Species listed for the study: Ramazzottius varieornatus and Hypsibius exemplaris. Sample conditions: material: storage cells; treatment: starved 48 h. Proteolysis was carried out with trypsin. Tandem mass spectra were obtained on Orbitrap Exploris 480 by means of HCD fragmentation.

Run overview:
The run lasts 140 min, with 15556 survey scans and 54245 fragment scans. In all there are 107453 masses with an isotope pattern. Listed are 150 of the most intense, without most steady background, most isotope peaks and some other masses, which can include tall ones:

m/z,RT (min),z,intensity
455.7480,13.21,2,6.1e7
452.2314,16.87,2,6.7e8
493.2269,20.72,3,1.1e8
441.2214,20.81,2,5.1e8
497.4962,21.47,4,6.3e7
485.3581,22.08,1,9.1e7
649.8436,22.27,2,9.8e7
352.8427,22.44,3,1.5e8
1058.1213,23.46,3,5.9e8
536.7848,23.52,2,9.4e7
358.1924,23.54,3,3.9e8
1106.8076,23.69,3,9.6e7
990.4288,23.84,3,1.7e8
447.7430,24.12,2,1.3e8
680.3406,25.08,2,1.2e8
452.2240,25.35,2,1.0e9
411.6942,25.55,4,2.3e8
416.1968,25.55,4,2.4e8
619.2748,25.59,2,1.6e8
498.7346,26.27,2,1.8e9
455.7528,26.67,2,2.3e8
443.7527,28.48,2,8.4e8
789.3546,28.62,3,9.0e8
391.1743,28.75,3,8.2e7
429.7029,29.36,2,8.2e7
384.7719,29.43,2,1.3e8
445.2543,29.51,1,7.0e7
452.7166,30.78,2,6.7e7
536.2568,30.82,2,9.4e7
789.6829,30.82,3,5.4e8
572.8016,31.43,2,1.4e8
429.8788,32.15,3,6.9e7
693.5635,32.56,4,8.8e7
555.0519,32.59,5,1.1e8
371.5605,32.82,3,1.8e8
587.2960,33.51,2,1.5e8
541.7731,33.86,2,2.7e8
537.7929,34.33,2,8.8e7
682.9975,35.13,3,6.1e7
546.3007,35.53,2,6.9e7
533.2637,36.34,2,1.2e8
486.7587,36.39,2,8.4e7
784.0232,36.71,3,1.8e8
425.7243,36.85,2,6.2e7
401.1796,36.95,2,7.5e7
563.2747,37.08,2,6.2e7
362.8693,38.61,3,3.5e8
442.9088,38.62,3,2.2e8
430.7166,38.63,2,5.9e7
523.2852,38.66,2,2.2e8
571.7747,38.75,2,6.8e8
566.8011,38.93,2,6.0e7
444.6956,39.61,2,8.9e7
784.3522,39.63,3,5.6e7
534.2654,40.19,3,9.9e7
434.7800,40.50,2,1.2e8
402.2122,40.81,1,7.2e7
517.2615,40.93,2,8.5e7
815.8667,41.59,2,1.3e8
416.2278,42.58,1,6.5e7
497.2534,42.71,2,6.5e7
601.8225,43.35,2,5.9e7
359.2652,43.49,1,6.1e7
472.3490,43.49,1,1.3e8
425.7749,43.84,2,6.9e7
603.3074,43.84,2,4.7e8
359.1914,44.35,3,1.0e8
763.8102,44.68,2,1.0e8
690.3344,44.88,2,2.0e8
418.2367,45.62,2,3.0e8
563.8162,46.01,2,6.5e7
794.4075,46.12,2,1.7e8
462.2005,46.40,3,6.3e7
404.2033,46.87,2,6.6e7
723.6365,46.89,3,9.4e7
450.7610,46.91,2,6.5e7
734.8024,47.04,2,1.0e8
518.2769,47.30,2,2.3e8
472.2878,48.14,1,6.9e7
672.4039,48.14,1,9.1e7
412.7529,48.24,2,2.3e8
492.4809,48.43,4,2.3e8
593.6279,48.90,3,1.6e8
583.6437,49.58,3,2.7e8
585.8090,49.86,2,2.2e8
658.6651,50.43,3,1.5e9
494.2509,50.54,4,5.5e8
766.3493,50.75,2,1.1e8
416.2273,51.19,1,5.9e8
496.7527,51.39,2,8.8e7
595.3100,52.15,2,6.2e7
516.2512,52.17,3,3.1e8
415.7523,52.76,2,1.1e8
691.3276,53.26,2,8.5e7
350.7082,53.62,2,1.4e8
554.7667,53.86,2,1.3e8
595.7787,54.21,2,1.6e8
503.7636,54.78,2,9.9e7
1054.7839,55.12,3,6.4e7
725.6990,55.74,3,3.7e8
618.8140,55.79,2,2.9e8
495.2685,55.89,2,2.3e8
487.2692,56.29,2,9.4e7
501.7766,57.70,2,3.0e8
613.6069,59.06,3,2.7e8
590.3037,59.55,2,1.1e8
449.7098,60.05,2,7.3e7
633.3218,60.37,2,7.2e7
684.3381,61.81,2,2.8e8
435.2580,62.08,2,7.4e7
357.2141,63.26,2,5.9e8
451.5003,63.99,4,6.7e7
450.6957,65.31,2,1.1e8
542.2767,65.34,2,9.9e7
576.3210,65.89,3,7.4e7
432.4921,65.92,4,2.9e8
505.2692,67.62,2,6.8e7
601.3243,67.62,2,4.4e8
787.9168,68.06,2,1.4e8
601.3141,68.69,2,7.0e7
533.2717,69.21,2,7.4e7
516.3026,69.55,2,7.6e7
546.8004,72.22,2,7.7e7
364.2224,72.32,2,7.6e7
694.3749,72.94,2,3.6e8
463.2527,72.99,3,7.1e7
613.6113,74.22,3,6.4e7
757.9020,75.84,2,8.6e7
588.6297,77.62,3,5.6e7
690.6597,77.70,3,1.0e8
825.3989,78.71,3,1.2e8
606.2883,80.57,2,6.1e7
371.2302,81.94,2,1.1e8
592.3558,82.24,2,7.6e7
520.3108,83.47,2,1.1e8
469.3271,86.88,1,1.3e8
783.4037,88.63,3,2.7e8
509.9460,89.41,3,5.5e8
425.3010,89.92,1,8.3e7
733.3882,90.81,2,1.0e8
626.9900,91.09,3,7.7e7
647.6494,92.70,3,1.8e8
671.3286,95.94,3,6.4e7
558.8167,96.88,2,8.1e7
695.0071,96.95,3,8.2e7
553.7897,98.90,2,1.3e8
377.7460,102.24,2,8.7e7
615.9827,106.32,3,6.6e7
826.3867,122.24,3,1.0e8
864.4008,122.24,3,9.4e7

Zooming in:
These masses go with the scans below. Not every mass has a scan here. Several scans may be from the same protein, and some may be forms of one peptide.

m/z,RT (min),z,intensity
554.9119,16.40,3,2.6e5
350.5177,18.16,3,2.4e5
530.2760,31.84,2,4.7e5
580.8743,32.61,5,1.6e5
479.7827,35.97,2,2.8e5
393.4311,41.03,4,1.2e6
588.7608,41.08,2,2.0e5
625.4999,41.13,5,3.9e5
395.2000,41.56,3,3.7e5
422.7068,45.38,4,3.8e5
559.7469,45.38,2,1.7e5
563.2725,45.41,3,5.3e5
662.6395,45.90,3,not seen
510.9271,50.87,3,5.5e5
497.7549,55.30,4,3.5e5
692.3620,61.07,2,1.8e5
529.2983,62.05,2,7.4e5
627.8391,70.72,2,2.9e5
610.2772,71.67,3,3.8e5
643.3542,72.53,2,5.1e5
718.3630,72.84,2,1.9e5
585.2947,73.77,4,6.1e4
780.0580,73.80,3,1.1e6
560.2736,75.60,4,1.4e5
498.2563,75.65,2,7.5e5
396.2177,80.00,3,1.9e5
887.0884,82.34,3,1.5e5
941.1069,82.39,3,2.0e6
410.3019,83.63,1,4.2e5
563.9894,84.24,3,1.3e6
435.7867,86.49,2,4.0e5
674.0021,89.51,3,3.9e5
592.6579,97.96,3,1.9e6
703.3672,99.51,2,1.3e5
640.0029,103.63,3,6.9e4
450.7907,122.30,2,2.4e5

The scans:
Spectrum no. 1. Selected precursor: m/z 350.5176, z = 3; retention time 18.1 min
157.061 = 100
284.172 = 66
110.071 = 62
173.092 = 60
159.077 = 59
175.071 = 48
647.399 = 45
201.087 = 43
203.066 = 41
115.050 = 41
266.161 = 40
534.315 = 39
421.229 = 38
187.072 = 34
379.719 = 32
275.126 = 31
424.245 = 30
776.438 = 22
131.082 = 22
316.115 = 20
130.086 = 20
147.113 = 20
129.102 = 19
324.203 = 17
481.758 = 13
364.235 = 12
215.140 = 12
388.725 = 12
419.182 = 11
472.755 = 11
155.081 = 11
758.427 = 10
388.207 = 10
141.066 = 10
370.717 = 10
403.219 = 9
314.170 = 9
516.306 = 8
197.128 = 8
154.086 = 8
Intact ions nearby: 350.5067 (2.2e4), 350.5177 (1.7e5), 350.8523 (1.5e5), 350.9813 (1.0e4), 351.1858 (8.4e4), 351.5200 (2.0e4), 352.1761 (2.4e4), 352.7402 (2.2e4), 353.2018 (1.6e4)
Putative peptide: SDAELLHHK, very high, 99%
From: Uncharacterized protein (RvY_08751, A0A1D1V736)
Explained peaks:
110.071 → imm H
129.102 → y1-H2O
130.086 → y1-NH3
147.113 → y1
159.077 → DA-CO internal
173.092 → AE-CO internal
175.071 → a2
187.072 → DA internal
201.087 → AE internal
203.066 → b2
266.161 → y2-H2O
275.126 → HH internal
284.172 → y2
314.170 → AEL internal
316.115 → DAE internal
324.203 → y5 2+
364.235 → LLH internal
379.719 → y6-H2O 2+
388.207 → LHH internal
388.725 → y6 2+
403.219 → y3-H2O
421.229 → y3
424.245 → y7 2+
472.755 → y8-H2O 2+
481.758 → y8 2+
516.306 → y4-H2O
534.315 → y4
647.399 → y5
758.427 → y6-H2O
776.438 → y6

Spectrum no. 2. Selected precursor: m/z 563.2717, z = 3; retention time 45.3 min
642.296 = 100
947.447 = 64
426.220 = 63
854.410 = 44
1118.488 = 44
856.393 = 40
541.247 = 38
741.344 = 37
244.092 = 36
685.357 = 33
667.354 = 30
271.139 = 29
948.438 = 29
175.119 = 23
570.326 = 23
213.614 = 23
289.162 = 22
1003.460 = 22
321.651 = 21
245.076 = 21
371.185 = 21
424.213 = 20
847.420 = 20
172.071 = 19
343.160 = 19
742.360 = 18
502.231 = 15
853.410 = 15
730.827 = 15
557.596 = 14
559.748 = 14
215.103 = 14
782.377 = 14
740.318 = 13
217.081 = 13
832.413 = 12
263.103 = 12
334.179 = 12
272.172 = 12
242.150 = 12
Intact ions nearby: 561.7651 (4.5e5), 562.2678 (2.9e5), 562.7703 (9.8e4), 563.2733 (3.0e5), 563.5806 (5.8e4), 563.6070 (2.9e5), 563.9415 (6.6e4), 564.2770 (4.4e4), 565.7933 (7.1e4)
Putative peptide: KVDQVDFDVTDHNR, very high, 99%
From: Uncharacterized protein (RvY_07264-1, A0A1D1V6I0)
Explained peaks:
175.119 → y1
213.614 → y3 2+
215.103 → VD internal
217.081 → TD internal
244.092 → DQ internal
263.103 → DF internal
289.162 → y2
321.651 → y5 2+
343.160 → VDQ internal
371.185 → y6 2+
426.220 → y3
502.231 → y8 2+
541.247 → y4
557.596 → p-NH3 3+
559.748 → y9 2+
570.326 → b5
642.296 → y5
685.357 → b6
730.827 → y12 2+
832.413 → b7
856.393 → y7
947.447 → b8
1003.460 → y8
1118.488 → y9

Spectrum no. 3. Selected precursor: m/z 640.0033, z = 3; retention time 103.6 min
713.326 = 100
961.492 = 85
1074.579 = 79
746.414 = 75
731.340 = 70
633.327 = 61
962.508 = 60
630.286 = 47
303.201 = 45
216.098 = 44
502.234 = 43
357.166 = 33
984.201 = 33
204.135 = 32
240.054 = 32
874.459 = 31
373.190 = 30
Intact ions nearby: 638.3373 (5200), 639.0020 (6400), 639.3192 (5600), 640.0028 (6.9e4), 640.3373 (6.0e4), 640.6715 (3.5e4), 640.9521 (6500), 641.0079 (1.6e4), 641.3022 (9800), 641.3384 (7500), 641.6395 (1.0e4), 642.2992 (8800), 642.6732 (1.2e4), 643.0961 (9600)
Putative peptide: PQFEQTIISQLNSEVGK, very high, 99%
From: Serpin domain-containing protein (RvY_01056-1, A0A1D1UL25)
Explained peaks:
204.135 → y2
216.098 → SQ internal
303.201 → y3
373.190 → b3
502.234 → b4
630.286 → b5
633.327 → y6
713.326 → b6-H2O
731.340 → b6
746.414 → y7
874.459 → y8
961.492 → y9
1074.579 → y10

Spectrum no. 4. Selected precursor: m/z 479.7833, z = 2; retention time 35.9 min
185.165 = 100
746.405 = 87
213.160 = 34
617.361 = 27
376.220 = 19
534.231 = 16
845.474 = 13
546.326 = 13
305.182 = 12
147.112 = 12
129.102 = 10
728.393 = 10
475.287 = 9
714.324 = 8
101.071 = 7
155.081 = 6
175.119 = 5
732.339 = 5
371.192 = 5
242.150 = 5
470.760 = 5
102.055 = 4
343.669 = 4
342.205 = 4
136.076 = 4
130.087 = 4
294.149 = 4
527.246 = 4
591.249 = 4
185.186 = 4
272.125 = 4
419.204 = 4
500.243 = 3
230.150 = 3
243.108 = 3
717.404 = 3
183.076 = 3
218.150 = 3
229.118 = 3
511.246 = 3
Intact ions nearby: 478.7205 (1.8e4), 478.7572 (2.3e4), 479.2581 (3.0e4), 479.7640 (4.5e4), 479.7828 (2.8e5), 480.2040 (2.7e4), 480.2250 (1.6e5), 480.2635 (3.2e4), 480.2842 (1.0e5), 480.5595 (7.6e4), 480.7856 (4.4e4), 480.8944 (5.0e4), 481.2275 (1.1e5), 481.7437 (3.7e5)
Putative peptide: LVEAAVASAK, very high, 99%
From: MICOS complex subunit MIC60 (RvY_00809-1, A0A1D1UPF3)
Explained peaks:
102.055 → imm E
129.102 → y1-H2O
130.087 → y1-NH3
147.112 → y1
185.165 → a2
213.160 → b2
218.150 → y2
229.118 → VE internal
242.150 → AAV internal
272.125 → EAA internal
305.182 → y3
342.205 → b3
371.192 → VEAA internal
376.220 → y4
475.287 → y5
546.326 → y6
617.361 → y7
728.393 → y8-H2O
746.405 → y8
845.474 → y9

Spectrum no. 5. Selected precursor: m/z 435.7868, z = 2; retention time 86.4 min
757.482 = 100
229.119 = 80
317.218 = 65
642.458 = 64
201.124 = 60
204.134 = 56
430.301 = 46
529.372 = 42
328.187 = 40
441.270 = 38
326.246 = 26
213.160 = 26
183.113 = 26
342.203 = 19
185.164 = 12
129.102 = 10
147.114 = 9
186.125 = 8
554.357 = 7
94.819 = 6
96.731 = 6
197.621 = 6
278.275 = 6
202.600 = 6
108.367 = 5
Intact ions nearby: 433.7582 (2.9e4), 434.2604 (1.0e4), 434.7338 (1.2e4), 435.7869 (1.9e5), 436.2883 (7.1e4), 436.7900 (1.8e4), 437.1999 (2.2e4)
Putative peptide: IDLVILGK, very high, 99%
From: Electron transfer flavoprotein subunit beta (RvY_08680-1, A0A1D1VFW0)
Explained peaks:
129.102 → y1-H2O
147.114 → y1
185.164 → LV-CO internal
186.125 → y2-H2O
201.124 → a2
204.134 → y2
213.160 → LV internal
229.119 → b2
317.218 → y3
326.246 → LVI internal
328.187 → DLV internal
342.203 → b3
430.301 → y4
441.270 → b4
529.372 → y5
554.357 → b5
642.458 → y6
757.482 → y7

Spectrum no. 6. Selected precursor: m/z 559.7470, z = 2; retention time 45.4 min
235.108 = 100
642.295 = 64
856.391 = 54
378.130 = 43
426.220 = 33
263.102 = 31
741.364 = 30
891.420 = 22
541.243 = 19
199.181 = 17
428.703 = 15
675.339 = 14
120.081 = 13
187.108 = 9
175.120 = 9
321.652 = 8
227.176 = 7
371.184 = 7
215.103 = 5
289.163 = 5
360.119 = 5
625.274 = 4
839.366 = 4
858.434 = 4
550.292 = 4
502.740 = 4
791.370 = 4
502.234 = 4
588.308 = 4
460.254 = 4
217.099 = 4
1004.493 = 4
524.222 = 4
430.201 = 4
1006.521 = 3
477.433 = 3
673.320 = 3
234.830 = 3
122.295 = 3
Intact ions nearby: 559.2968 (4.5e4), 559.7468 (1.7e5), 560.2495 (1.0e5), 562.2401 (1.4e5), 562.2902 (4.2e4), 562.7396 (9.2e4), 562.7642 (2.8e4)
Against scan 2, the neutral mass is about 569.31 Da lighter. The two peak together, so the shorter may have broken off the longer in the ion source. Recurring here: that scan's y2, y3, y4, y5, y5 2+, y6 2+, y7 and y8 2+. Moved by the same mass: scan 2's b7 to 263.102 (b2 here), b8 to 378.130 (b3 here).
Putative peptide: DFDVTDHNR, very high, 99%
From: Uncharacterized protein (RvY_07264-1, A0A1D1V6I0)
Explained peaks:
120.081 → imm F
175.120 → y1
187.108 → DV-CO internal
215.103 → DV internal
235.108 → a2
263.102 → b2
289.163 → y2
321.652 → y5 2+
360.119 → b3-H2O
371.184 → y6 2+
378.130 → b3
426.220 → y3
428.703 → y7 2+
502.234 → y8 2+
502.740 → y8 2+ isotope
524.222 → y4-NH3
541.243 → y4
625.274 → y5-NH3
642.295 → y5
741.364 → y6
839.366 → y7-NH3
856.391 → y7

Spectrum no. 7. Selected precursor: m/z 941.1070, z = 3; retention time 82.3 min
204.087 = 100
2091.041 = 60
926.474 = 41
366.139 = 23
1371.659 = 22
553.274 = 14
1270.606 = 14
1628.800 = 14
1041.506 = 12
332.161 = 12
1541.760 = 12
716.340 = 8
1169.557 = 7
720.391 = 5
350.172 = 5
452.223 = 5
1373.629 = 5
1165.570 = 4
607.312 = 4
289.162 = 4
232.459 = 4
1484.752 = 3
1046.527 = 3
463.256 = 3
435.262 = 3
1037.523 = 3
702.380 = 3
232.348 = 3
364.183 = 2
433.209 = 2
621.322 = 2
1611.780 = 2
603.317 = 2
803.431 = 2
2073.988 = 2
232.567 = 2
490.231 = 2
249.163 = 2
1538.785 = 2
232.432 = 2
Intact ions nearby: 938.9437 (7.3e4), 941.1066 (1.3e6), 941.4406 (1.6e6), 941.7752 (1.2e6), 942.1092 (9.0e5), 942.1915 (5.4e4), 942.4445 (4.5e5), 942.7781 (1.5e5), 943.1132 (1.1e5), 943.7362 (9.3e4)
Putative peptide: VSYLSGLTTQDPLYTYNR + O-linked sugar of composition HexNAc2Hex2 (+730.264 Da) (site open), high, 90%
From: Uncharacterized protein (RvY_14843-1, A0A1D1W122)
Explained peaks:
204.087 → HexNAc oxonium
289.162 → y2
332.161 → b3-H2O
350.172 → b3
366.139 → HexHexNAc oxonium
435.262 → a4
452.223 → y3
463.256 → b4
553.274 → y4
607.312 → b6
702.380 → b7-H2O
716.340 → y5
720.391 → b7
803.431 → b8-H2O
926.474 → y7
1041.506 → y8
1165.570 → b11
1169.557 → y9
1270.606 → y10
1371.659 → y11
1484.752 → y12
1538.785 → b14
1541.760 → y13
1611.780 → y14-NH3
1628.800 → y14
2091.041 → Y0

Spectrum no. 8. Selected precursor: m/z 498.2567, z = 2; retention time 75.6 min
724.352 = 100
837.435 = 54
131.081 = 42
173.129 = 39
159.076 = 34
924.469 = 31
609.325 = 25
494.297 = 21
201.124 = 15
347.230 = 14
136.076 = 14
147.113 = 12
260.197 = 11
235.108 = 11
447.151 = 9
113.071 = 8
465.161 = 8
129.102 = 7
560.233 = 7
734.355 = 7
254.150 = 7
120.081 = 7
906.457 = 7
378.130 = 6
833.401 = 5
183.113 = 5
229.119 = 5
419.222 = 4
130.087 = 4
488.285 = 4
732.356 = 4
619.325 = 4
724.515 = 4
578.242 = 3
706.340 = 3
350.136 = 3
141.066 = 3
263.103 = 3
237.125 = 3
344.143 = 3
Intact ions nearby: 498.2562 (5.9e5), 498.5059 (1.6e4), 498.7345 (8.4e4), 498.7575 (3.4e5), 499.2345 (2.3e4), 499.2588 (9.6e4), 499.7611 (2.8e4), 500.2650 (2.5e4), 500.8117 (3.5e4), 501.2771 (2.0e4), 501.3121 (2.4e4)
Putative peptide: ASLDDFSLK, very high, 99%
From: Serpin domain-containing protein (RvY_01056-1, A0A1D1UL25)
Explained peaks:
120.081 → imm F
129.102 → y1-H2O
130.087 → y1-NH3
131.081 → a2
141.066 → b2-H2O
147.113 → y1
159.076 → b2
173.129 → SL-CO internal
183.113 → SL-H2O internal
201.124 → SL internal
229.119 → LD internal
235.108 → FS internal
254.150 → b3-H2O
260.197 → y2
263.103 → DF internal
344.143 → LDD internal
347.230 → y3
350.136 → DFS internal
378.130 → DDF internal
419.222 → y7 2+
465.161 → DDFS internal
494.297 → y4
609.325 → y5
706.340 → y6-H2O
724.352 → y6
837.435 → y7
906.457 → y8-H2O
924.469 → y8

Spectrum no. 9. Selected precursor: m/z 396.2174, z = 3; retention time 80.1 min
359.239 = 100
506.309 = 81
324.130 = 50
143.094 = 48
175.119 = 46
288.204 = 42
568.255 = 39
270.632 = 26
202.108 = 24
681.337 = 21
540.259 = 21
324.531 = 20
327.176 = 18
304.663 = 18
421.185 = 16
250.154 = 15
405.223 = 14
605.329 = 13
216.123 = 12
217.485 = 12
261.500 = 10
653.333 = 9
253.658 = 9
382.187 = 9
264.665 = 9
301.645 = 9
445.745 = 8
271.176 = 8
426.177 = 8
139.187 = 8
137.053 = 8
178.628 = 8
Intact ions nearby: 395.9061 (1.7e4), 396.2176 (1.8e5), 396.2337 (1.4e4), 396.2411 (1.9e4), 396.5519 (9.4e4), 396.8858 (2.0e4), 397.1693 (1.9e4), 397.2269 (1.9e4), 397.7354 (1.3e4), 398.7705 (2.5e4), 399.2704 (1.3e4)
Putative peptide: ADHPFLFAIR, very high, 99%
From: Serpin domain-containing protein (RvY_01056-1, A0A1D1UL25)
Explained peaks:
175.119 → y1
253.658 → y4 2+
271.176 → y2-NH3
288.204 → y2
324.130 → b3
359.239 → y3
382.187 → HPF internal
421.185 → b4
506.309 → y4
540.259 → a5
568.255 → b5
681.337 → b6

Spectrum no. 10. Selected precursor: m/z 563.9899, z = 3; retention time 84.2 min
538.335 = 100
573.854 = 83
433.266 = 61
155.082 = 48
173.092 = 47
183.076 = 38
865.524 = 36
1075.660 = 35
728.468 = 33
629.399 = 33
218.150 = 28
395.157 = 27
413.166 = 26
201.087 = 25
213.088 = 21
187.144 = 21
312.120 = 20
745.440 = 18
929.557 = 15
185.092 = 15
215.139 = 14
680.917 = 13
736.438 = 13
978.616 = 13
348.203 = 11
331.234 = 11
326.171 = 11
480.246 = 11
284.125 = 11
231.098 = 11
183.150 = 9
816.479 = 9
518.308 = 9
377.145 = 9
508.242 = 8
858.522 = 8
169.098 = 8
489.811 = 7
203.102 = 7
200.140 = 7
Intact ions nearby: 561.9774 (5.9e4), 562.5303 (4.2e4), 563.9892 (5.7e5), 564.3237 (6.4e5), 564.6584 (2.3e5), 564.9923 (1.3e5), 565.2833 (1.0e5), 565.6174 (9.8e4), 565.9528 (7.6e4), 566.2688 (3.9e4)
Putative peptide: EAETLAPLHVANILAK, very high, 99%
From: Electron transfer flavoprotein subunit beta (RvY_08680-1, A0A1D1VFW0)
Explained peaks:
169.098 → AP internal
173.092 → a2
183.076 → b2-H2O
187.144 → TL-CO internal
200.140 → y2-H2O
201.087 → b2
203.102 → ET-CO internal
213.088 → ET-H2O internal
215.139 → TL internal
218.150 → y2
231.098 → ET internal
312.120 → b3-H2O
331.234 → y3
348.203 → PLH internal
413.166 → b4-H2O
433.266 → y8 2+
489.811 → y9 2+
518.308 → PLHVA internal
538.335 → y10 2+
573.854 → y11 2+
629.399 → y6
680.917 → y13 2+
728.468 → y7
736.438 → y14-H2O 2+
745.440 → y14 2+
865.524 → y8
978.616 → y9
1075.660 → y10

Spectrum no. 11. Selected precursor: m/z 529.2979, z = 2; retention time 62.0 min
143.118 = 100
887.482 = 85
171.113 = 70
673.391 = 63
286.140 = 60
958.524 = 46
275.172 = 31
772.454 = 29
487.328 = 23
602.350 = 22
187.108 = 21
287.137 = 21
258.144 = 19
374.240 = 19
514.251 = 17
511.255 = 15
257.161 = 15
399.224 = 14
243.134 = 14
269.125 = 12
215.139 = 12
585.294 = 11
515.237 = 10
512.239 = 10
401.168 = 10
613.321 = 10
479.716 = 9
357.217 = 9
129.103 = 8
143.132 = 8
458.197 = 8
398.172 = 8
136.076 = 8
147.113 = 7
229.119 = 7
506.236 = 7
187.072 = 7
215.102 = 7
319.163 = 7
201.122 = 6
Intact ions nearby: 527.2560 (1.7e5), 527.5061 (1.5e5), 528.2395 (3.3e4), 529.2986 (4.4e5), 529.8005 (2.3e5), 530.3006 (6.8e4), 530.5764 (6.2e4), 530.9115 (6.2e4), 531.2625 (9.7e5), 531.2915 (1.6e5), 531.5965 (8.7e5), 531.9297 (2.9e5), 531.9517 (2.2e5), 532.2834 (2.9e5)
Putative peptide: VADVADLVQK, very high, 99%
From: Electron transfer flavoprotein subunit beta (RvY_08680-1, A0A1D1VFW0)
Explained peaks:
129.103 → y1-H2O
143.118 → a2
147.113 → y1
171.113 → b2
187.072 → AD internal
187.108 → DV-CO internal
201.122 → DL-CO internal
215.102 → DV internal
229.119 → DL internal
257.161 → y2-H2O
258.144 → a3
275.172 → y2
286.140 → b3
357.217 → y3-NH3
374.240 → y3
399.224 → VADL internal
401.168 → DVAD internal
487.328 → y4
602.350 → y5
673.391 → y6
772.454 → y7
887.482 → y8
958.524 → y9

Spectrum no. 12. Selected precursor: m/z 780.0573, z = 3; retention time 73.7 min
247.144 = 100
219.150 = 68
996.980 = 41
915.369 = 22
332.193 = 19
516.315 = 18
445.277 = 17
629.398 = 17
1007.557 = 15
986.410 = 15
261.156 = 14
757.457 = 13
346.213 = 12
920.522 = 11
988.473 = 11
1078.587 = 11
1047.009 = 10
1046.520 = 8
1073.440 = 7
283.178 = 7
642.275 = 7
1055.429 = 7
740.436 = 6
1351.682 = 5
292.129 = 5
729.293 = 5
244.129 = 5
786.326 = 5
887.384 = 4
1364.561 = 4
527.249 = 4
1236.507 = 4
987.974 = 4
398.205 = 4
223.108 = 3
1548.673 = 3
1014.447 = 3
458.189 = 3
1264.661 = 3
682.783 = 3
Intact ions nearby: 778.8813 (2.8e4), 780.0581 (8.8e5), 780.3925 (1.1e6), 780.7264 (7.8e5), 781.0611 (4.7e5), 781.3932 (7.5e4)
Putative peptide: VFVPGKDEDSGEASYQLALANK, very high, 99%
From: Serpin domain-containing protein (RvY_01056-1, A0A1D1UL25)
Explained peaks:
219.150 → a2
244.129 → y2-NH3
247.144 → b2
261.156 → y2
283.178 → PGK internal
292.129 → YQ internal
332.193 → y3
346.213 → b3
398.205 → PGKD internal
445.277 → y4
516.315 → y5
527.249 → PGKDE internal
629.398 → y6
642.275 → PGKDED internal
740.436 → y7-NH3
757.457 → y7
920.522 → y8
987.974 → y19-H2O 2+
988.473 → y19-NH3 2+
996.980 → y19 2+
1007.557 → y9
1046.520 → y20 2+
1078.587 → y10
1264.661 → y12
1351.682 → y13

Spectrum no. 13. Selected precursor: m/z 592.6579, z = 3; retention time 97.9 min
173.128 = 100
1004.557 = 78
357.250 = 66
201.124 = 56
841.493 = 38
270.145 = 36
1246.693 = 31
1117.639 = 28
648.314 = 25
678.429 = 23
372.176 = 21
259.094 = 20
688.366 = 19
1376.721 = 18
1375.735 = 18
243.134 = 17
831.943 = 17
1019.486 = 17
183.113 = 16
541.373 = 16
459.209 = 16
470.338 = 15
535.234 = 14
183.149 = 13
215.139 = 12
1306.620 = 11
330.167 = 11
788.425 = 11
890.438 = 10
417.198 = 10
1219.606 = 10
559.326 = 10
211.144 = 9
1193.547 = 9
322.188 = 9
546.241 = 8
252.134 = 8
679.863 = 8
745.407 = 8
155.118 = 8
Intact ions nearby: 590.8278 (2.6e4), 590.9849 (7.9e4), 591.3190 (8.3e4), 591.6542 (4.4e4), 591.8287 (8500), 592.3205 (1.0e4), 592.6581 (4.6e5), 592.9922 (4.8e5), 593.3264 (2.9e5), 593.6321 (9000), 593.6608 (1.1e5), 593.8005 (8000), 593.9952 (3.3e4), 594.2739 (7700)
Putative peptide: ISSLEEIYYHALPIK, very high, 99%
From: Small ribosomal subunit protein uS5 (RvY_00579-1, A0A1D1UE73)
Explained peaks:
173.128 → a2
183.113 → b2-H2O
183.149 → LP-CO internal
201.124 → b2
211.144 → LP internal
215.139 → LE-CO internal
243.134 → LE internal
259.094 → EE internal
270.145 → b3-H2O
322.188 → HAL internal
330.167 → SLE internal
357.250 → y3
372.176 → LEE internal
417.198 → SSLE internal
459.209 → SLEE internal
470.338 → y4
535.234 → YYHA internal
541.373 → y5
559.326 → y9 2+
678.429 → y6
679.863 → y11-NH3 2+
688.366 → y11 2+
788.425 → y13 2+
831.943 → y14 2+
841.493 → y7
1004.557 → y8
1117.639 → y9
1246.693 → y10
1306.620 → b11
1375.735 → y11

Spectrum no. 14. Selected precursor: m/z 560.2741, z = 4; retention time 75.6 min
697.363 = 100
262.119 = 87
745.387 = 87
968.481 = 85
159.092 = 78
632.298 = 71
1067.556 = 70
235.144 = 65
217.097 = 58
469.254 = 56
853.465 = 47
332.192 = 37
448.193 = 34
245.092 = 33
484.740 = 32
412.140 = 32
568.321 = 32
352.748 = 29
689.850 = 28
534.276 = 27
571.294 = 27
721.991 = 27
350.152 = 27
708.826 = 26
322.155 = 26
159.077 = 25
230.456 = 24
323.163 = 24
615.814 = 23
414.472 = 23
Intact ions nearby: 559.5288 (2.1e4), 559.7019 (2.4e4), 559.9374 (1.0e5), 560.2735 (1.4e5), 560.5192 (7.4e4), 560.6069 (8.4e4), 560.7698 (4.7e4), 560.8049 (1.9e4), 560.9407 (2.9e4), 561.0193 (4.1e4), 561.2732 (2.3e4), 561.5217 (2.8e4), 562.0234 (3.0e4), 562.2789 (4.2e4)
Putative peptide: not identified

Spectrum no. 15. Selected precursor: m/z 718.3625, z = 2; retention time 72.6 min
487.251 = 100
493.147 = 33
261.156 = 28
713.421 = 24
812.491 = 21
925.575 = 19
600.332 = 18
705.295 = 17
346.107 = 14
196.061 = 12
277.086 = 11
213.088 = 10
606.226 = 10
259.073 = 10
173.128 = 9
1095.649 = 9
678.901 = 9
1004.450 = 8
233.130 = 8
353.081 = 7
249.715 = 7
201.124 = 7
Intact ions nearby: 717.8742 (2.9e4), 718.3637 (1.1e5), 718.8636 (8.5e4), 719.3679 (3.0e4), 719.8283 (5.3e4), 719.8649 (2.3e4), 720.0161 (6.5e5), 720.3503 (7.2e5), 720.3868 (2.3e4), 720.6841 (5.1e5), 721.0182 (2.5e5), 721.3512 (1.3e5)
Putative peptide: EM[Oxidation]SM[Oxidation]LVLLPENK, very high, 99%
From: Serpin domain-containing protein (RvY_01056-1, A0A1D1UL25)
Explained peaks:
213.088 → b2-CH4SO
259.073 → b2-H2O
261.156 → y2
277.086 → b2
346.107 → b3-H2O
487.251 → y4
493.147 → b4-H2O
600.332 → y5
606.226 → b5-H2O
705.295 → b6-H2O
713.421 → y6
812.491 → y7
925.575 → y8
1095.649 → y10-CH4SO

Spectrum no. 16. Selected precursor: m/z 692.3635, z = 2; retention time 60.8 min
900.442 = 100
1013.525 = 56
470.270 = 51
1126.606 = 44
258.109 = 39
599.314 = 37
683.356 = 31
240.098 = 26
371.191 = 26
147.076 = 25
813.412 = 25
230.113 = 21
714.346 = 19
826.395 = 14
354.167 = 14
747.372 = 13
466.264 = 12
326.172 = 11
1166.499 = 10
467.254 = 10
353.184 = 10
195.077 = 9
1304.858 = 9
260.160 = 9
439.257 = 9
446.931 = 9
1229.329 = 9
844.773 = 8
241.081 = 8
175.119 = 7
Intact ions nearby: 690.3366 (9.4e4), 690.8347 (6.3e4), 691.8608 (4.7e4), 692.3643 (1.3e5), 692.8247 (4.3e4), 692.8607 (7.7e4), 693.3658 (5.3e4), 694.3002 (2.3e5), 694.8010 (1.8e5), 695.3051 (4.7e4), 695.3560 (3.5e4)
Putative peptide: QEIISVDEPPTR, high, 90%
From: Electron transfer flavoprotein subunit beta (RvY_08680-1, A0A1D1VFW0)
Explained peaks:
175.119 → y1
230.113 → a2
240.098 → b2-H2O
241.081 → b2-NH3
258.109 → b2
353.184 → b3-H2O
354.167 → b3-NH3
371.191 → b3
466.264 → b4-H2O
467.254 → b4-NH3
470.270 → y4
599.314 → y5
683.356 → p-H2O 2+
714.346 → y6
813.412 → y7
900.442 → y8
1013.525 → y9
1126.606 → y10

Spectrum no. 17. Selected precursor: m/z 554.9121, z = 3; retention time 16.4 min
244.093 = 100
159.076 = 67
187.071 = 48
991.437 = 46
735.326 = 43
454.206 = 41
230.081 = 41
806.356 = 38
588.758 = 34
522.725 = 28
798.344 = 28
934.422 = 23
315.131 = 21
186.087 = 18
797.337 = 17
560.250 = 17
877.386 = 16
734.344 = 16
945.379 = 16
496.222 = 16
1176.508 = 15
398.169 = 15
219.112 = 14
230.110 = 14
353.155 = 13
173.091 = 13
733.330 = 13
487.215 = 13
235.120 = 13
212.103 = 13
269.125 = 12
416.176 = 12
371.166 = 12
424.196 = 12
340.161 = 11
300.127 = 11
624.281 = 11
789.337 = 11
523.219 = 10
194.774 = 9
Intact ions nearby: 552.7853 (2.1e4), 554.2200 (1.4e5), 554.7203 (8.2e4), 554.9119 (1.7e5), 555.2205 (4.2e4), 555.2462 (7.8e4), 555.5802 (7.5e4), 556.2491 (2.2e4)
Putative peptide: DAGATAGGAGGAAGSHPHSN, very high, 99%
From: LEA4 (RvY_17897-1, A0A1D1W3U5)
Explained peaks:
159.076 → a2
173.091 → AT internal
186.087 → AGG internal
187.071 → b2
235.120 → HP internal
244.093 → b3
315.131 → b4
353.155 → AGSH internal
398.169 → b5-H2O
416.176 → b5
454.206 → y4
487.215 → b6
496.222 → y11 2+
560.250 → y13 2+
588.758 → y14 2+
624.281 → y15 2+
806.356 → y8
877.386 → y9
934.422 → y10
991.437 → y11
1176.508 → y14

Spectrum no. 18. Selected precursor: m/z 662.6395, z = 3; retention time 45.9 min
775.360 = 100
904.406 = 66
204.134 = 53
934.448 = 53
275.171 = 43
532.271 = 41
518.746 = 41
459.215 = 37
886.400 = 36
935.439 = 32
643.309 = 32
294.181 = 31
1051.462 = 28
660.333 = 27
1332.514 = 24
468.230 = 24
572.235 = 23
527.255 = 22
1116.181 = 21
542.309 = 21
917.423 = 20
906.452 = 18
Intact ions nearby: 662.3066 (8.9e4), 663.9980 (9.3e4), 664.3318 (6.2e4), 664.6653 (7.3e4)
Putative peptide: KIHYYDNFEDQEQAGK via the M+1 peak, very high, 99%
From: Serpin domain-containing protein (RvY_01056-1, A0A1D1UL25)
Explained peaks:
204.134 → y2
275.171 → y3
459.215 → b7-NH3 2+
532.271 → y5
542.309 → b4
643.309 → y6-NH3
660.333 → y6
775.360 → y7
886.400 → y8-H2O
904.406 → y8
906.452 → a7
917.423 → b7-NH3
934.448 → b7
1051.462 → y9

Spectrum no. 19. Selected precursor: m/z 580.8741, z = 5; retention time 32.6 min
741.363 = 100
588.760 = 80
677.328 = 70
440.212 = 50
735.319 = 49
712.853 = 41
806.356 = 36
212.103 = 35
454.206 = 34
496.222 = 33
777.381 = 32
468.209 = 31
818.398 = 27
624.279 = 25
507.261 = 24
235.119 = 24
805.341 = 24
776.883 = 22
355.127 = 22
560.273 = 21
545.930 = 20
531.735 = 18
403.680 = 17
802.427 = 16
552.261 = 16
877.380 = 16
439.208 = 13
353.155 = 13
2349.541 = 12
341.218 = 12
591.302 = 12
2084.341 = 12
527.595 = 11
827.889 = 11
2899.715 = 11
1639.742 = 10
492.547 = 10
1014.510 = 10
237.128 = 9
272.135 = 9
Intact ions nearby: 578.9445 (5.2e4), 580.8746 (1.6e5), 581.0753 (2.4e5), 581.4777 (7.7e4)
Relative to scan 17, this peptide measures about 1237.62 Da heavier. Recurring here: scan 17's y4, y8, y9, y11 2+, y14 2+ and y15 2+.
Putative peptide: VVDHTIHPNPAGDAGATAGGAGGAAGSHPHSN, high, 90%
From: LEA4 (RvY_17897-1, A0A1D1W3U5)
Explained peaks:
212.103 → PN internal
235.119 → HP internal
353.155 → AGSH internal
403.680 → y8 2+
439.208 → y9 2+
454.206 → y4
496.222 → y11 2+
507.261 → b9 2+
531.735 → y12 2+
588.760 → y14 2+
591.302 → b11 2+
624.279 → y15 2+
677.328 → b13 2+
712.853 → b14 2+
735.319 → y7
741.363 → b15 2+
776.883 → b16 2+
777.381 → b16 2+ isotope
802.427 → b7
806.356 → y8
818.398 → b17-H2O 2+
877.380 → y9

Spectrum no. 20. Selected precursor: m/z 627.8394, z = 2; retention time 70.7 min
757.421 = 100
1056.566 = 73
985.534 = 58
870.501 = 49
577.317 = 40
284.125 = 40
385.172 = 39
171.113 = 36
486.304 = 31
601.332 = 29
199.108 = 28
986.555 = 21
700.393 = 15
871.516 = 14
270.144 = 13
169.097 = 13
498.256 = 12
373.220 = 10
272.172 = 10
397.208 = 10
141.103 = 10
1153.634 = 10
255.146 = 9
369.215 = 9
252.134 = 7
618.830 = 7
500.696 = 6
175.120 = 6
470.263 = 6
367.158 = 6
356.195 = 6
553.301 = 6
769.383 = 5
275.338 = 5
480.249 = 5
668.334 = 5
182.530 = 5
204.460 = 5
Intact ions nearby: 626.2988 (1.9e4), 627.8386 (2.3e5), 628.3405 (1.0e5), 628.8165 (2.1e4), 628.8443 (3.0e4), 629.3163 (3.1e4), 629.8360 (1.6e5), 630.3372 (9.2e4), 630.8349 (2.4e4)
Putative peptide: TPADLGVDITPR, very high, 99%
From: Electron transfer flavoprotein subunit beta (RvY_08680-1, A0A1D1VFW0)
Explained peaks:
141.103 → PA-CO internal
169.097 → PA internal
171.113 → a2
175.120 → y1
199.108 → b2
252.134 → b3-H2O
255.146 → y2-NH3
270.144 → b3
272.172 → y2
284.125 → PAD internal
356.195 → y3-NH3
367.158 → b4-H2O
373.220 → y3
385.172 → b4
397.208 → PADL internal
470.263 → a5
480.249 → b5-H2O
486.304 → y4
498.256 → b5
553.301 → PADLGV internal
577.317 → y11 2+
601.332 → y5
618.830 → p-H2O 2+
700.393 → y6
757.421 → y7
769.383 → b8
870.501 → y8
985.534 → y9
1056.566 → y10
1153.634 → y11

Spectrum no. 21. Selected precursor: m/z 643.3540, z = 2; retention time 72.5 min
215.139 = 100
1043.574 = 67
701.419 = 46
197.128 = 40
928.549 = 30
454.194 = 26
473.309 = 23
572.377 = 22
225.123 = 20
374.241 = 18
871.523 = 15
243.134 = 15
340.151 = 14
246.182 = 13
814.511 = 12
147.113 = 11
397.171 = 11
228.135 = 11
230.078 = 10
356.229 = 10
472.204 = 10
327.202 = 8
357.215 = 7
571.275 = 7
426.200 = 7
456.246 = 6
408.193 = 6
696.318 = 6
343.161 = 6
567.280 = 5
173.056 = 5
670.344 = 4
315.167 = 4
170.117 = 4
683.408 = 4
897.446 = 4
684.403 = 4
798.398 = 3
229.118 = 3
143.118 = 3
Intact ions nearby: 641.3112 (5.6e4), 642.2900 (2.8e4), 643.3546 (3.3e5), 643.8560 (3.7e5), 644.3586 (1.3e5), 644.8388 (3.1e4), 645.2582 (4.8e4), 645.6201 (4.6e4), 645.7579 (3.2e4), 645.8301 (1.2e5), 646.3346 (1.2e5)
Putative peptide: EIDGGLEVVQVK, very high, 99%
From: Electron transfer flavoprotein subunit beta (RvY_08680-1, A0A1D1VFW0)
Explained peaks:
147.113 → y1
173.056 → DG internal
215.139 → a2
225.123 → b2-H2O
228.135 → VQ internal
229.118 → ID internal
230.078 → DGG internal
243.134 → b2
246.182 → y2
327.202 → VVQ internal
340.151 → b3-H2O
343.161 → IDGG internal
356.229 → y3-H2O
357.215 → y3-NH3
374.241 → y3
397.171 → b4-H2O
454.194 → b5-H2O
456.246 → EVVQ internal
472.204 → b5
473.309 → y4
567.280 → b6-H2O
572.377 → y5
683.408 → y6-H2O
696.318 → b7-H2O
701.419 → y6
814.511 → y7
871.523 → y8
928.549 → y9
1043.574 → y10

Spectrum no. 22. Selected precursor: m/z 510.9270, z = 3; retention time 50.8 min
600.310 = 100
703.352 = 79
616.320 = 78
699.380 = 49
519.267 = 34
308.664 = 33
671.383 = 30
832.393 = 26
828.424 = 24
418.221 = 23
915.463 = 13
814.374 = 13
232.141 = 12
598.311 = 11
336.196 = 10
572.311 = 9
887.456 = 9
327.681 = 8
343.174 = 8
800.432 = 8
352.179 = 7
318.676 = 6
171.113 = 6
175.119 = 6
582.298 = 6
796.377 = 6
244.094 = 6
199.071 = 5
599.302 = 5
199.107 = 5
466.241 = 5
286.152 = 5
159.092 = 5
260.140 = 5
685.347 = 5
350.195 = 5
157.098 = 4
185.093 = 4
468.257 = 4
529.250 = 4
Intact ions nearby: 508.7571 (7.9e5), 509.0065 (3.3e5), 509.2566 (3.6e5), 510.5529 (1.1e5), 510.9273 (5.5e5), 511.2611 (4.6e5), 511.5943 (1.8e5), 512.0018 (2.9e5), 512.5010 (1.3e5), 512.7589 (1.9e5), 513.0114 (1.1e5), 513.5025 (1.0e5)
Putative peptide: ERISNVESPTWGR, very high, 99%
From: Uncharacterized protein (RvY_14843-1, A0A1D1W122)
Explained peaks:
157.098 → SP-CO internal
159.092 → imm W
171.113 → PT-CO internal
175.119 → y1
185.093 → SP internal
199.107 → PT internal
232.141 → y2
260.140 → y4 2+
286.152 → b2
308.664 → y5 2+
343.174 → y6-H2O 2+
350.195 → b6 2+
352.179 → y6 2+
418.221 → y3
466.241 → y8 2+
468.257 → b4-H2O
519.267 → y4
582.298 → b5-H2O
598.311 → y5-H2O
599.302 → y5-NH3
600.310 → b5
616.320 → y5
671.383 → a6
685.347 → y6-H2O
699.380 → b6
703.352 → y6
800.432 → a7
814.374 → y7-H2O
828.424 → b7
832.393 → y7
887.456 → a8
915.463 → b8

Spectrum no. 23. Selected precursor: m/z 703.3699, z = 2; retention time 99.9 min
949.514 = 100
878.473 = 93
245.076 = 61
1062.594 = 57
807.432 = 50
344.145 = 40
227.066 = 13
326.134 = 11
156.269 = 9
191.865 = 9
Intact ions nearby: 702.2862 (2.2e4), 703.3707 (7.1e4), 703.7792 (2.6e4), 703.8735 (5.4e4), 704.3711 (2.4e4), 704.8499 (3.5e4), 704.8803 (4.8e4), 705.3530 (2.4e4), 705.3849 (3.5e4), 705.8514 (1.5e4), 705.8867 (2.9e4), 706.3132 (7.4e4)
Putative peptide: EDVLAAYQEVLR, high, 90%
From: Serpin domain-containing protein (RvY_01056-1, A0A1D1UL25)
Explained peaks:
227.066 → b2-H2O
245.076 → b2
326.134 → b3-H2O
344.145 → b3
807.432 → y6
878.473 → y7
949.514 → y8
1062.594 → y9

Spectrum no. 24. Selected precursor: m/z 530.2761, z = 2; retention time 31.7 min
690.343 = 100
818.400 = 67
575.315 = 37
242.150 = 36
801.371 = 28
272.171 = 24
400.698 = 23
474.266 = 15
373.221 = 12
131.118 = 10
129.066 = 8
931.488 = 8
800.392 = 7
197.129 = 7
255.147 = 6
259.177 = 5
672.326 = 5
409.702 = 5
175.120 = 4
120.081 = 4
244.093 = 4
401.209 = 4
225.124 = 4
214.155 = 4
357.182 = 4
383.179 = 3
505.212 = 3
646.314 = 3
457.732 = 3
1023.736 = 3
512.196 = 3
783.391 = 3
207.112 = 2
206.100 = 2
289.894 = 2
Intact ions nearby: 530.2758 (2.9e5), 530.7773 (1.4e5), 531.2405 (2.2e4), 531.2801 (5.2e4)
Putative peptide: GALQDTTTPR, very high, 99%
From: Uncharacterized protein (RvY_14843-1, A0A1D1W122)
Explained peaks:
129.066 → b2
175.120 → y1
214.155 → a3
242.150 → b3
244.093 → QD internal
255.147 → y2-NH3
272.171 → y2
373.221 → y3
400.698 → y7-H2O 2+
409.702 → y7 2+
457.732 → y8-NH3 2+
474.266 → y4
575.315 → y5
672.326 → y6-H2O
690.343 → y6
800.392 → y7-H2O
801.371 → y7-NH3
818.400 → y7
931.488 → y8

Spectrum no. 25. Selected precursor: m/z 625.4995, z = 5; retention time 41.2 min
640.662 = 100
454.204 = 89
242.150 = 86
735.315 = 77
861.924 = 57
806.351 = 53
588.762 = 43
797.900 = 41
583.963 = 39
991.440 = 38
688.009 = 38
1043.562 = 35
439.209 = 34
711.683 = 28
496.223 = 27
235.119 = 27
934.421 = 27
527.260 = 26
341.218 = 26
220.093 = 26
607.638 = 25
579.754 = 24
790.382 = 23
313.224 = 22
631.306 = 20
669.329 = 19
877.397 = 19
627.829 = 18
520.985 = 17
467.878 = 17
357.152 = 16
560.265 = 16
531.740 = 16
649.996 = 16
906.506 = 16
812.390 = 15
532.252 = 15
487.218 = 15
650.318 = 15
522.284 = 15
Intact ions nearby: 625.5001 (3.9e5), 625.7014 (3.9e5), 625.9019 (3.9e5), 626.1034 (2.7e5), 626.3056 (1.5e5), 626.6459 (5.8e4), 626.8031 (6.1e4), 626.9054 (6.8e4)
Against scan 19, the neutral mass is about 223.13 Da heavier. Recurring here: scan 19's y4, y7, y8, y9, y11 2+, y12 2+ and y14 2+.
Putative peptide: VAAVVDHTIHPNPAGDAGAT[Dehydrated]AGGAGGAAGSHPHSN, moderate, 80%; or other, very low, 20%
From: LEA4 (RvY_17897-1, A0A1D1W3U5), if the peptide is right
Explained peaks:
220.093 → y2
235.119 → HP internal
242.150 → b3
313.224 → a4
341.218 → b4
357.152 → y3
454.204 → y4
467.878 → y17 3+
487.218 → y11-H2O 2+
496.223 → y11 2+
522.284 → b10 2+
531.740 → y12 2+
579.754 → y14-H2O 2+
588.762 → y14 2+
627.829 → b12 2+
649.996 → b21 3+
688.009 → b23 3+
711.683 → b24 3+
735.315 → y7
797.900 → b16 2+
806.351 → y8
861.924 → b18 2+
877.397 → y9
906.506 → b9
934.421 → y10
991.440 → y11
1043.562 → b10

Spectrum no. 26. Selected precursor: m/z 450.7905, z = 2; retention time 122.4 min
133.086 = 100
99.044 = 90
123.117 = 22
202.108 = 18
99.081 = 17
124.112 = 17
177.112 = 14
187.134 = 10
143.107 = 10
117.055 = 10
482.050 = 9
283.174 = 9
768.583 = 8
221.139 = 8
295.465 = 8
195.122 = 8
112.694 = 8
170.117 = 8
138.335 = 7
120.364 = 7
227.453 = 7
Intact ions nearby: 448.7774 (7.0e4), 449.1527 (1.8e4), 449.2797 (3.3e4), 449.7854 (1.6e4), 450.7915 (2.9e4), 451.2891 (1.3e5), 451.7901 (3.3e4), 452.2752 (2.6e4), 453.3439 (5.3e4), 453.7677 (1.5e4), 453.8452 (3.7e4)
Putative peptide: no peptide assigned

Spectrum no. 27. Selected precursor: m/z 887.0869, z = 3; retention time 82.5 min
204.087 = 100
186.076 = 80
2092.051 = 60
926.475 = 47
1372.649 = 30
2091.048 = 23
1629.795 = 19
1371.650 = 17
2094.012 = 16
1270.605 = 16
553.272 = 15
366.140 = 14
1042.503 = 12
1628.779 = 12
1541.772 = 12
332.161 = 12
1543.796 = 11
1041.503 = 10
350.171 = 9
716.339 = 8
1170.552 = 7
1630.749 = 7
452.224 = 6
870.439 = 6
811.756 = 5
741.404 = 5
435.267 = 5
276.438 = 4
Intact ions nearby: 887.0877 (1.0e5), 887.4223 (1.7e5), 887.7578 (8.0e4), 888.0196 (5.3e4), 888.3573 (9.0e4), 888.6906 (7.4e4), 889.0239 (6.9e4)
Putative peptide: VSYLSGLTTQDPLYTYNR + O-linked sugar of composition HexNAc2Hex1 (+568.212 Da) (site open), high, 90%
From: Uncharacterized protein (RvY_14843-1, A0A1D1W122)
Explained peaks:
186.076 → HexNAc-H2O oxonium
204.087 → HexNAc oxonium
332.161 → b3-H2O
350.171 → b3
366.140 → HexHexNAc oxonium
452.224 → y3
553.272 → y4
716.339 → y5
926.475 → y7
1041.503 → y8
1042.503 → y8 isotope
1270.605 → y10
1371.650 → y11
1541.772 → y13
1628.779 → y14
1629.795 → y14 isotope
2091.048 → Y0

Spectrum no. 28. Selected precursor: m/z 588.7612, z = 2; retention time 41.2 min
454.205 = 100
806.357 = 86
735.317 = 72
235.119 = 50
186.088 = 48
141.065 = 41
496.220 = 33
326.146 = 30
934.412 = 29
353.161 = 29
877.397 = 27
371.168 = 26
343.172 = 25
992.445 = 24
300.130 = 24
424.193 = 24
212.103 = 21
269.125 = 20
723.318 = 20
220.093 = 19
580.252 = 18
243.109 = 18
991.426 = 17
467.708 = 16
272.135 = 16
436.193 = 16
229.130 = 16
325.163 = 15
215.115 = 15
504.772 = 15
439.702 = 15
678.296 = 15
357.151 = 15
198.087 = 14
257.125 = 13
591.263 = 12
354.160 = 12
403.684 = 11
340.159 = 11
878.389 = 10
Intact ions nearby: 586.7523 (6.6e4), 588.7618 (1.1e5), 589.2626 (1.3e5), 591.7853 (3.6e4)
Relative to scan 17, this peptide measures about 486.21 Da lighter. Shared peaks include scan 17's y4, y8, y9, y10, y11 and y11 2+.
Putative peptide: GGAGGAAGSHPHSN, very high, 99%
From: LEA4 (RvY_17897-1, A0A1D1W3U5)
Explained peaks:
186.088 → b3
215.115 → a4
220.093 → y2
235.119 → HP internal
243.109 → b4
257.125 → AGGA internal
272.135 → a5
300.130 → b5
343.172 → a6
353.161 → b6-H2O
357.151 → y3
371.168 → b6
403.684 → y8 2+
424.193 → b7-H2O
436.193 → y4-H2O
454.205 → y4
467.708 → y10 2+
496.220 → y11 2+
580.252 → p-NH3 2+
591.263 → y5
678.296 → y6
723.318 → b10
735.317 → y7
806.357 → y8
877.397 → y9
934.412 → y10
991.426 → y11

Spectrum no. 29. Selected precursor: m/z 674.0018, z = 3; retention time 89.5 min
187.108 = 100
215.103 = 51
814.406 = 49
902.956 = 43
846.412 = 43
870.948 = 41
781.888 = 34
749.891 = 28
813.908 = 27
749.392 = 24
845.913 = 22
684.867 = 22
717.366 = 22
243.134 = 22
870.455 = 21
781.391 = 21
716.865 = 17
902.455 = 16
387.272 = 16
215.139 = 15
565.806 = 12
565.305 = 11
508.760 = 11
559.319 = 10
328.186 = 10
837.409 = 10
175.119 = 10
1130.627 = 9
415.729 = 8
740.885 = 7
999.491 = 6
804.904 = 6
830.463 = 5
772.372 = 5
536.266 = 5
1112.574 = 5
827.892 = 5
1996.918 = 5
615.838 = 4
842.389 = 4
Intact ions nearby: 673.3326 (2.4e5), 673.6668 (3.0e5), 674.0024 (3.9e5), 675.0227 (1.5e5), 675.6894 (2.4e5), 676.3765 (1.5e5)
Putative peptide: DVLEEGM[Oxidation]VLADRDGDVLR via the M+2 peak, very high, 99%
From: Uncharacterized protein (RvY_08751, A0A1D1V736)
Explained peaks:
175.119 → y1
187.108 → a2
215.103 → b2
215.139 → LE-CO internal
243.134 → LE internal
328.186 → b3
387.272 → y3
415.729 → y7 2+
508.760 → y9 2+
559.319 → y5
565.305 → y10 2+
565.806 → y10 2+ isotope
684.867 → y13-CH4SO 2+
716.865 → y13 2+
717.366 → y13 2+ isotope
749.392 → y14-CH4SO 2+
749.891 → y14-CH4SO 2+ isotope
772.372 → y14-H2O 2+
781.391 → y14 2+
781.888 → y14 2+ isotope
813.908 → y15-CH4SO 2+
814.406 → y15-CH4SO 2+ isotope
830.463 → y7
837.409 → y15-NH3 2+
845.913 → y15 2+
846.412 → y15 2+ isotope
870.455 → y16-CH4SO 2+
902.455 → y16 2+
902.956 → y16 2+ isotope
999.491 → y9-NH3
1112.574 → y10-NH3

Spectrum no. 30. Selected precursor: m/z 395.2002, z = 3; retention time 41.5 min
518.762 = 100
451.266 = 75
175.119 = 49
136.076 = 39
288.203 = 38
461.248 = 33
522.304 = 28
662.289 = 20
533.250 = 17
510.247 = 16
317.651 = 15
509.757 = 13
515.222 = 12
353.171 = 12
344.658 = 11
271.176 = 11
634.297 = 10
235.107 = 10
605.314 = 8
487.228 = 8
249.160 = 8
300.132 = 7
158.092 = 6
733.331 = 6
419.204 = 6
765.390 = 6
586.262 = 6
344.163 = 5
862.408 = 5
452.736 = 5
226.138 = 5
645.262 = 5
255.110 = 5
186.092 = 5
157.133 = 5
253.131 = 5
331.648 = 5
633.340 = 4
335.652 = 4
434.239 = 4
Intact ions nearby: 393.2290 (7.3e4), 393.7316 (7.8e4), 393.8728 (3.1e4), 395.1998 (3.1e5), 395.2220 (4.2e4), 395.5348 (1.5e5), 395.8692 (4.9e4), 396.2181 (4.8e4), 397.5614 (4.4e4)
Putative peptide: FDRNEAYLR, very high, 99%
From: Uncharacterized protein (RvY_14843-1, A0A1D1W122)
Explained peaks:
136.076 → imm Y
158.092 → y1-NH3
175.119 → y1
226.138 → y3 2+
235.107 → a2
271.176 → y2-NH3
288.203 → y2
331.648 → b5 2+
419.204 → b3
434.239 → y3-NH3
451.266 → y3
452.736 → y7-NH3 2+
461.248 → y7 2+
509.757 → y8-H2O 2+
510.247 → y8-NH3 2+
515.222 → DRNE internal
518.762 → y8 2+
522.304 → y4
533.250 → b4
633.340 → y5-H2O
634.297 → a5
645.262 → b5-NH3
662.289 → b5
733.331 → b6
765.390 → y6

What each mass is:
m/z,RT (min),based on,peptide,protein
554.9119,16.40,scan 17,DAGATAGGAGGAAGSHPHSN,LEA4 (A0A1D1W3U5)
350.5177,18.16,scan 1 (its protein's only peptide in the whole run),SDAELLHHK,Uncharacterized protein (A0A1D1V736) (rests on one peptide)
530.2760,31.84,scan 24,GALQDTTTPR,Uncharacterized protein (A0A1D1W122)
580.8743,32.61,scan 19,VVDHTIHPNPAGDAGATAGGAGGAAGSHPHSN,LEA4 (A0A1D1W3U5)
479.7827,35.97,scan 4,LVEAAVASAK,MICOS complex subunit MIC60 (A0A1D1UPF3)
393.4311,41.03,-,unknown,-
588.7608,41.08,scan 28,GGAGGAAGSHPHSN,LEA4 (A0A1D1W3U5)
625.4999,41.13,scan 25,VAAVVDHTIHPNPAGDAGAT[Dehydrated]AGGAGGAAGSHPHSN (uncertain),"LEA4 (A0A1D1W3U5), if the peptide is right"
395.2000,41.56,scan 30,FDRNEAYLR,Uncharacterized protein (A0A1D1W122)
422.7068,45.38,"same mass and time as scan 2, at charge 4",KVDQVDFDVTDHNR,Uncharacterized protein (A0A1D1V6I0)
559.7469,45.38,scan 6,DFDVTDHNR,Uncharacterized protein (A0A1D1V6I0)
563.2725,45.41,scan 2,KVDQVDFDVTDHNR,Uncharacterized protein (A0A1D1V6I0)
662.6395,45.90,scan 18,KIHYYDNFEDQEQAGK via the M+1 peak,Serpin domain-containing protein (A0A1D1UL25)
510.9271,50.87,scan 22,ERISNVESPTWGR,Uncharacterized protein (A0A1D1W122)
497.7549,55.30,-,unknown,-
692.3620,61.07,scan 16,QEIISVDEPPTR,Electron transfer flavoprotein subunit beta (A0A1D1VFW0)
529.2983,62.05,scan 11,VADVADLVQK,Electron transfer flavoprotein subunit beta (A0A1D1VFW0)
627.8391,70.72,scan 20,TPADLGVDITPR,Electron transfer flavoprotein subunit beta (A0A1D1VFW0)
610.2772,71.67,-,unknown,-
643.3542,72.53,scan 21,EIDGGLEVVQVK,Electron transfer flavoprotein subunit beta (A0A1D1VFW0)
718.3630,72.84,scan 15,EM[Oxidation]SM[Oxidation]LVLLPENK,Serpin domain-containing protein (A0A1D1UL25)
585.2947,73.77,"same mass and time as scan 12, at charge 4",VFVPGKDEDSGEASYQLALANK,Serpin domain-containing protein (A0A1D1UL25)
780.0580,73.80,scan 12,VFVPGKDEDSGEASYQLALANK,Serpin domain-containing protein (A0A1D1UL25)
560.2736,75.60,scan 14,unknown,-
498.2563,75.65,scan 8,ASLDDFSLK,Serpin domain-containing protein (A0A1D1UL25)
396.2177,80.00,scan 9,ADHPFLFAIR,Serpin domain-containing protein (A0A1D1UL25)
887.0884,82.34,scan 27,VSYLSGLTTQDPLYTYNR with O-linked sugar of composition HexNAc2Hex1 (+568.212 Da) (unlocalised),Uncharacterized protein (A0A1D1W122)
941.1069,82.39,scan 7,VSYLSGLTTQDPLYTYNR with O-linked sugar of composition HexNAc2Hex2 (+730.264 Da) (unlocalised),Uncharacterized protein (A0A1D1W122)
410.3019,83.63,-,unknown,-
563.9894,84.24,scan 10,EAETLAPLHVANILAK,Electron transfer flavoprotein subunit beta (A0A1D1VFW0)
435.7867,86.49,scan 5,IDLVILGK,Electron transfer flavoprotein subunit beta (A0A1D1VFW0)
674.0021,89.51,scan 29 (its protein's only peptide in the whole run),DVLEEGM[Oxidation]VLADRDGDVLR via the M+2 peak,Uncharacterized protein (A0A1D1V736) (rests on one peptide)
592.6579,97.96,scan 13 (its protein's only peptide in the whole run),ISSLEEIYYHALPIK,Small ribosomal subunit protein uS5 (A0A1D1UE73) (rests on one peptide)
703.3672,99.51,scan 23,EDVLAAYQEVLR,Serpin domain-containing protein (A0A1D1UL25)
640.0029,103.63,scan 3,PQFEQTIISQLNSEVGK,Serpin domain-containing protein (A0A1D1UL25)
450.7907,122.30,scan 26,unknown,-

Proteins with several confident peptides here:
- Scans 1 and 29: 2 peptides of Uncharacterized protein (RvY_08751, A0A1D1V736). These scans cover residues 42-50 and 53-70 of its 108 residues.
- Scans 2 and 6: 2 peptides of Uncharacterized protein (RvY_07264-1, A0A1D1V6I0). These scans cover residues 9-22 of its 70 residues.
- Scans 3, 8, 9, 12, 15, 18 and 23: 7 peptides of Serpin domain-containing protein (RvY_01056-1, A0A1D1UL25). These scans cover residues 9-17, 72-105, 116-132, 217-232, 247-258 and 369-378 of its 394 residues.
- Scans 5, 10, 11, 16, 20 and 21: 6 peptides of Electron transfer flavoprotein subunit beta (RvY_08680-1, A0A1D1VFW0). These scans cover residues 94-109, 116-123, 164-175, 209-232 and 238-247 of its 254 residues.
- Scans 7, 22, 24, 27 and 30: 4 peptides of Uncharacterized protein (RvY_14843-1, A0A1D1W122). These scans cover residues 31-43, 99-116, 251-259 and 415-424 of its 426 residues.
- Scans 17, 19 and 28: 3 peptides of LEA4 (RvY_17897-1, A0A1D1W3U5). These scans cover residues 188-219 of its 219 residues. Scan 25 may belong here too.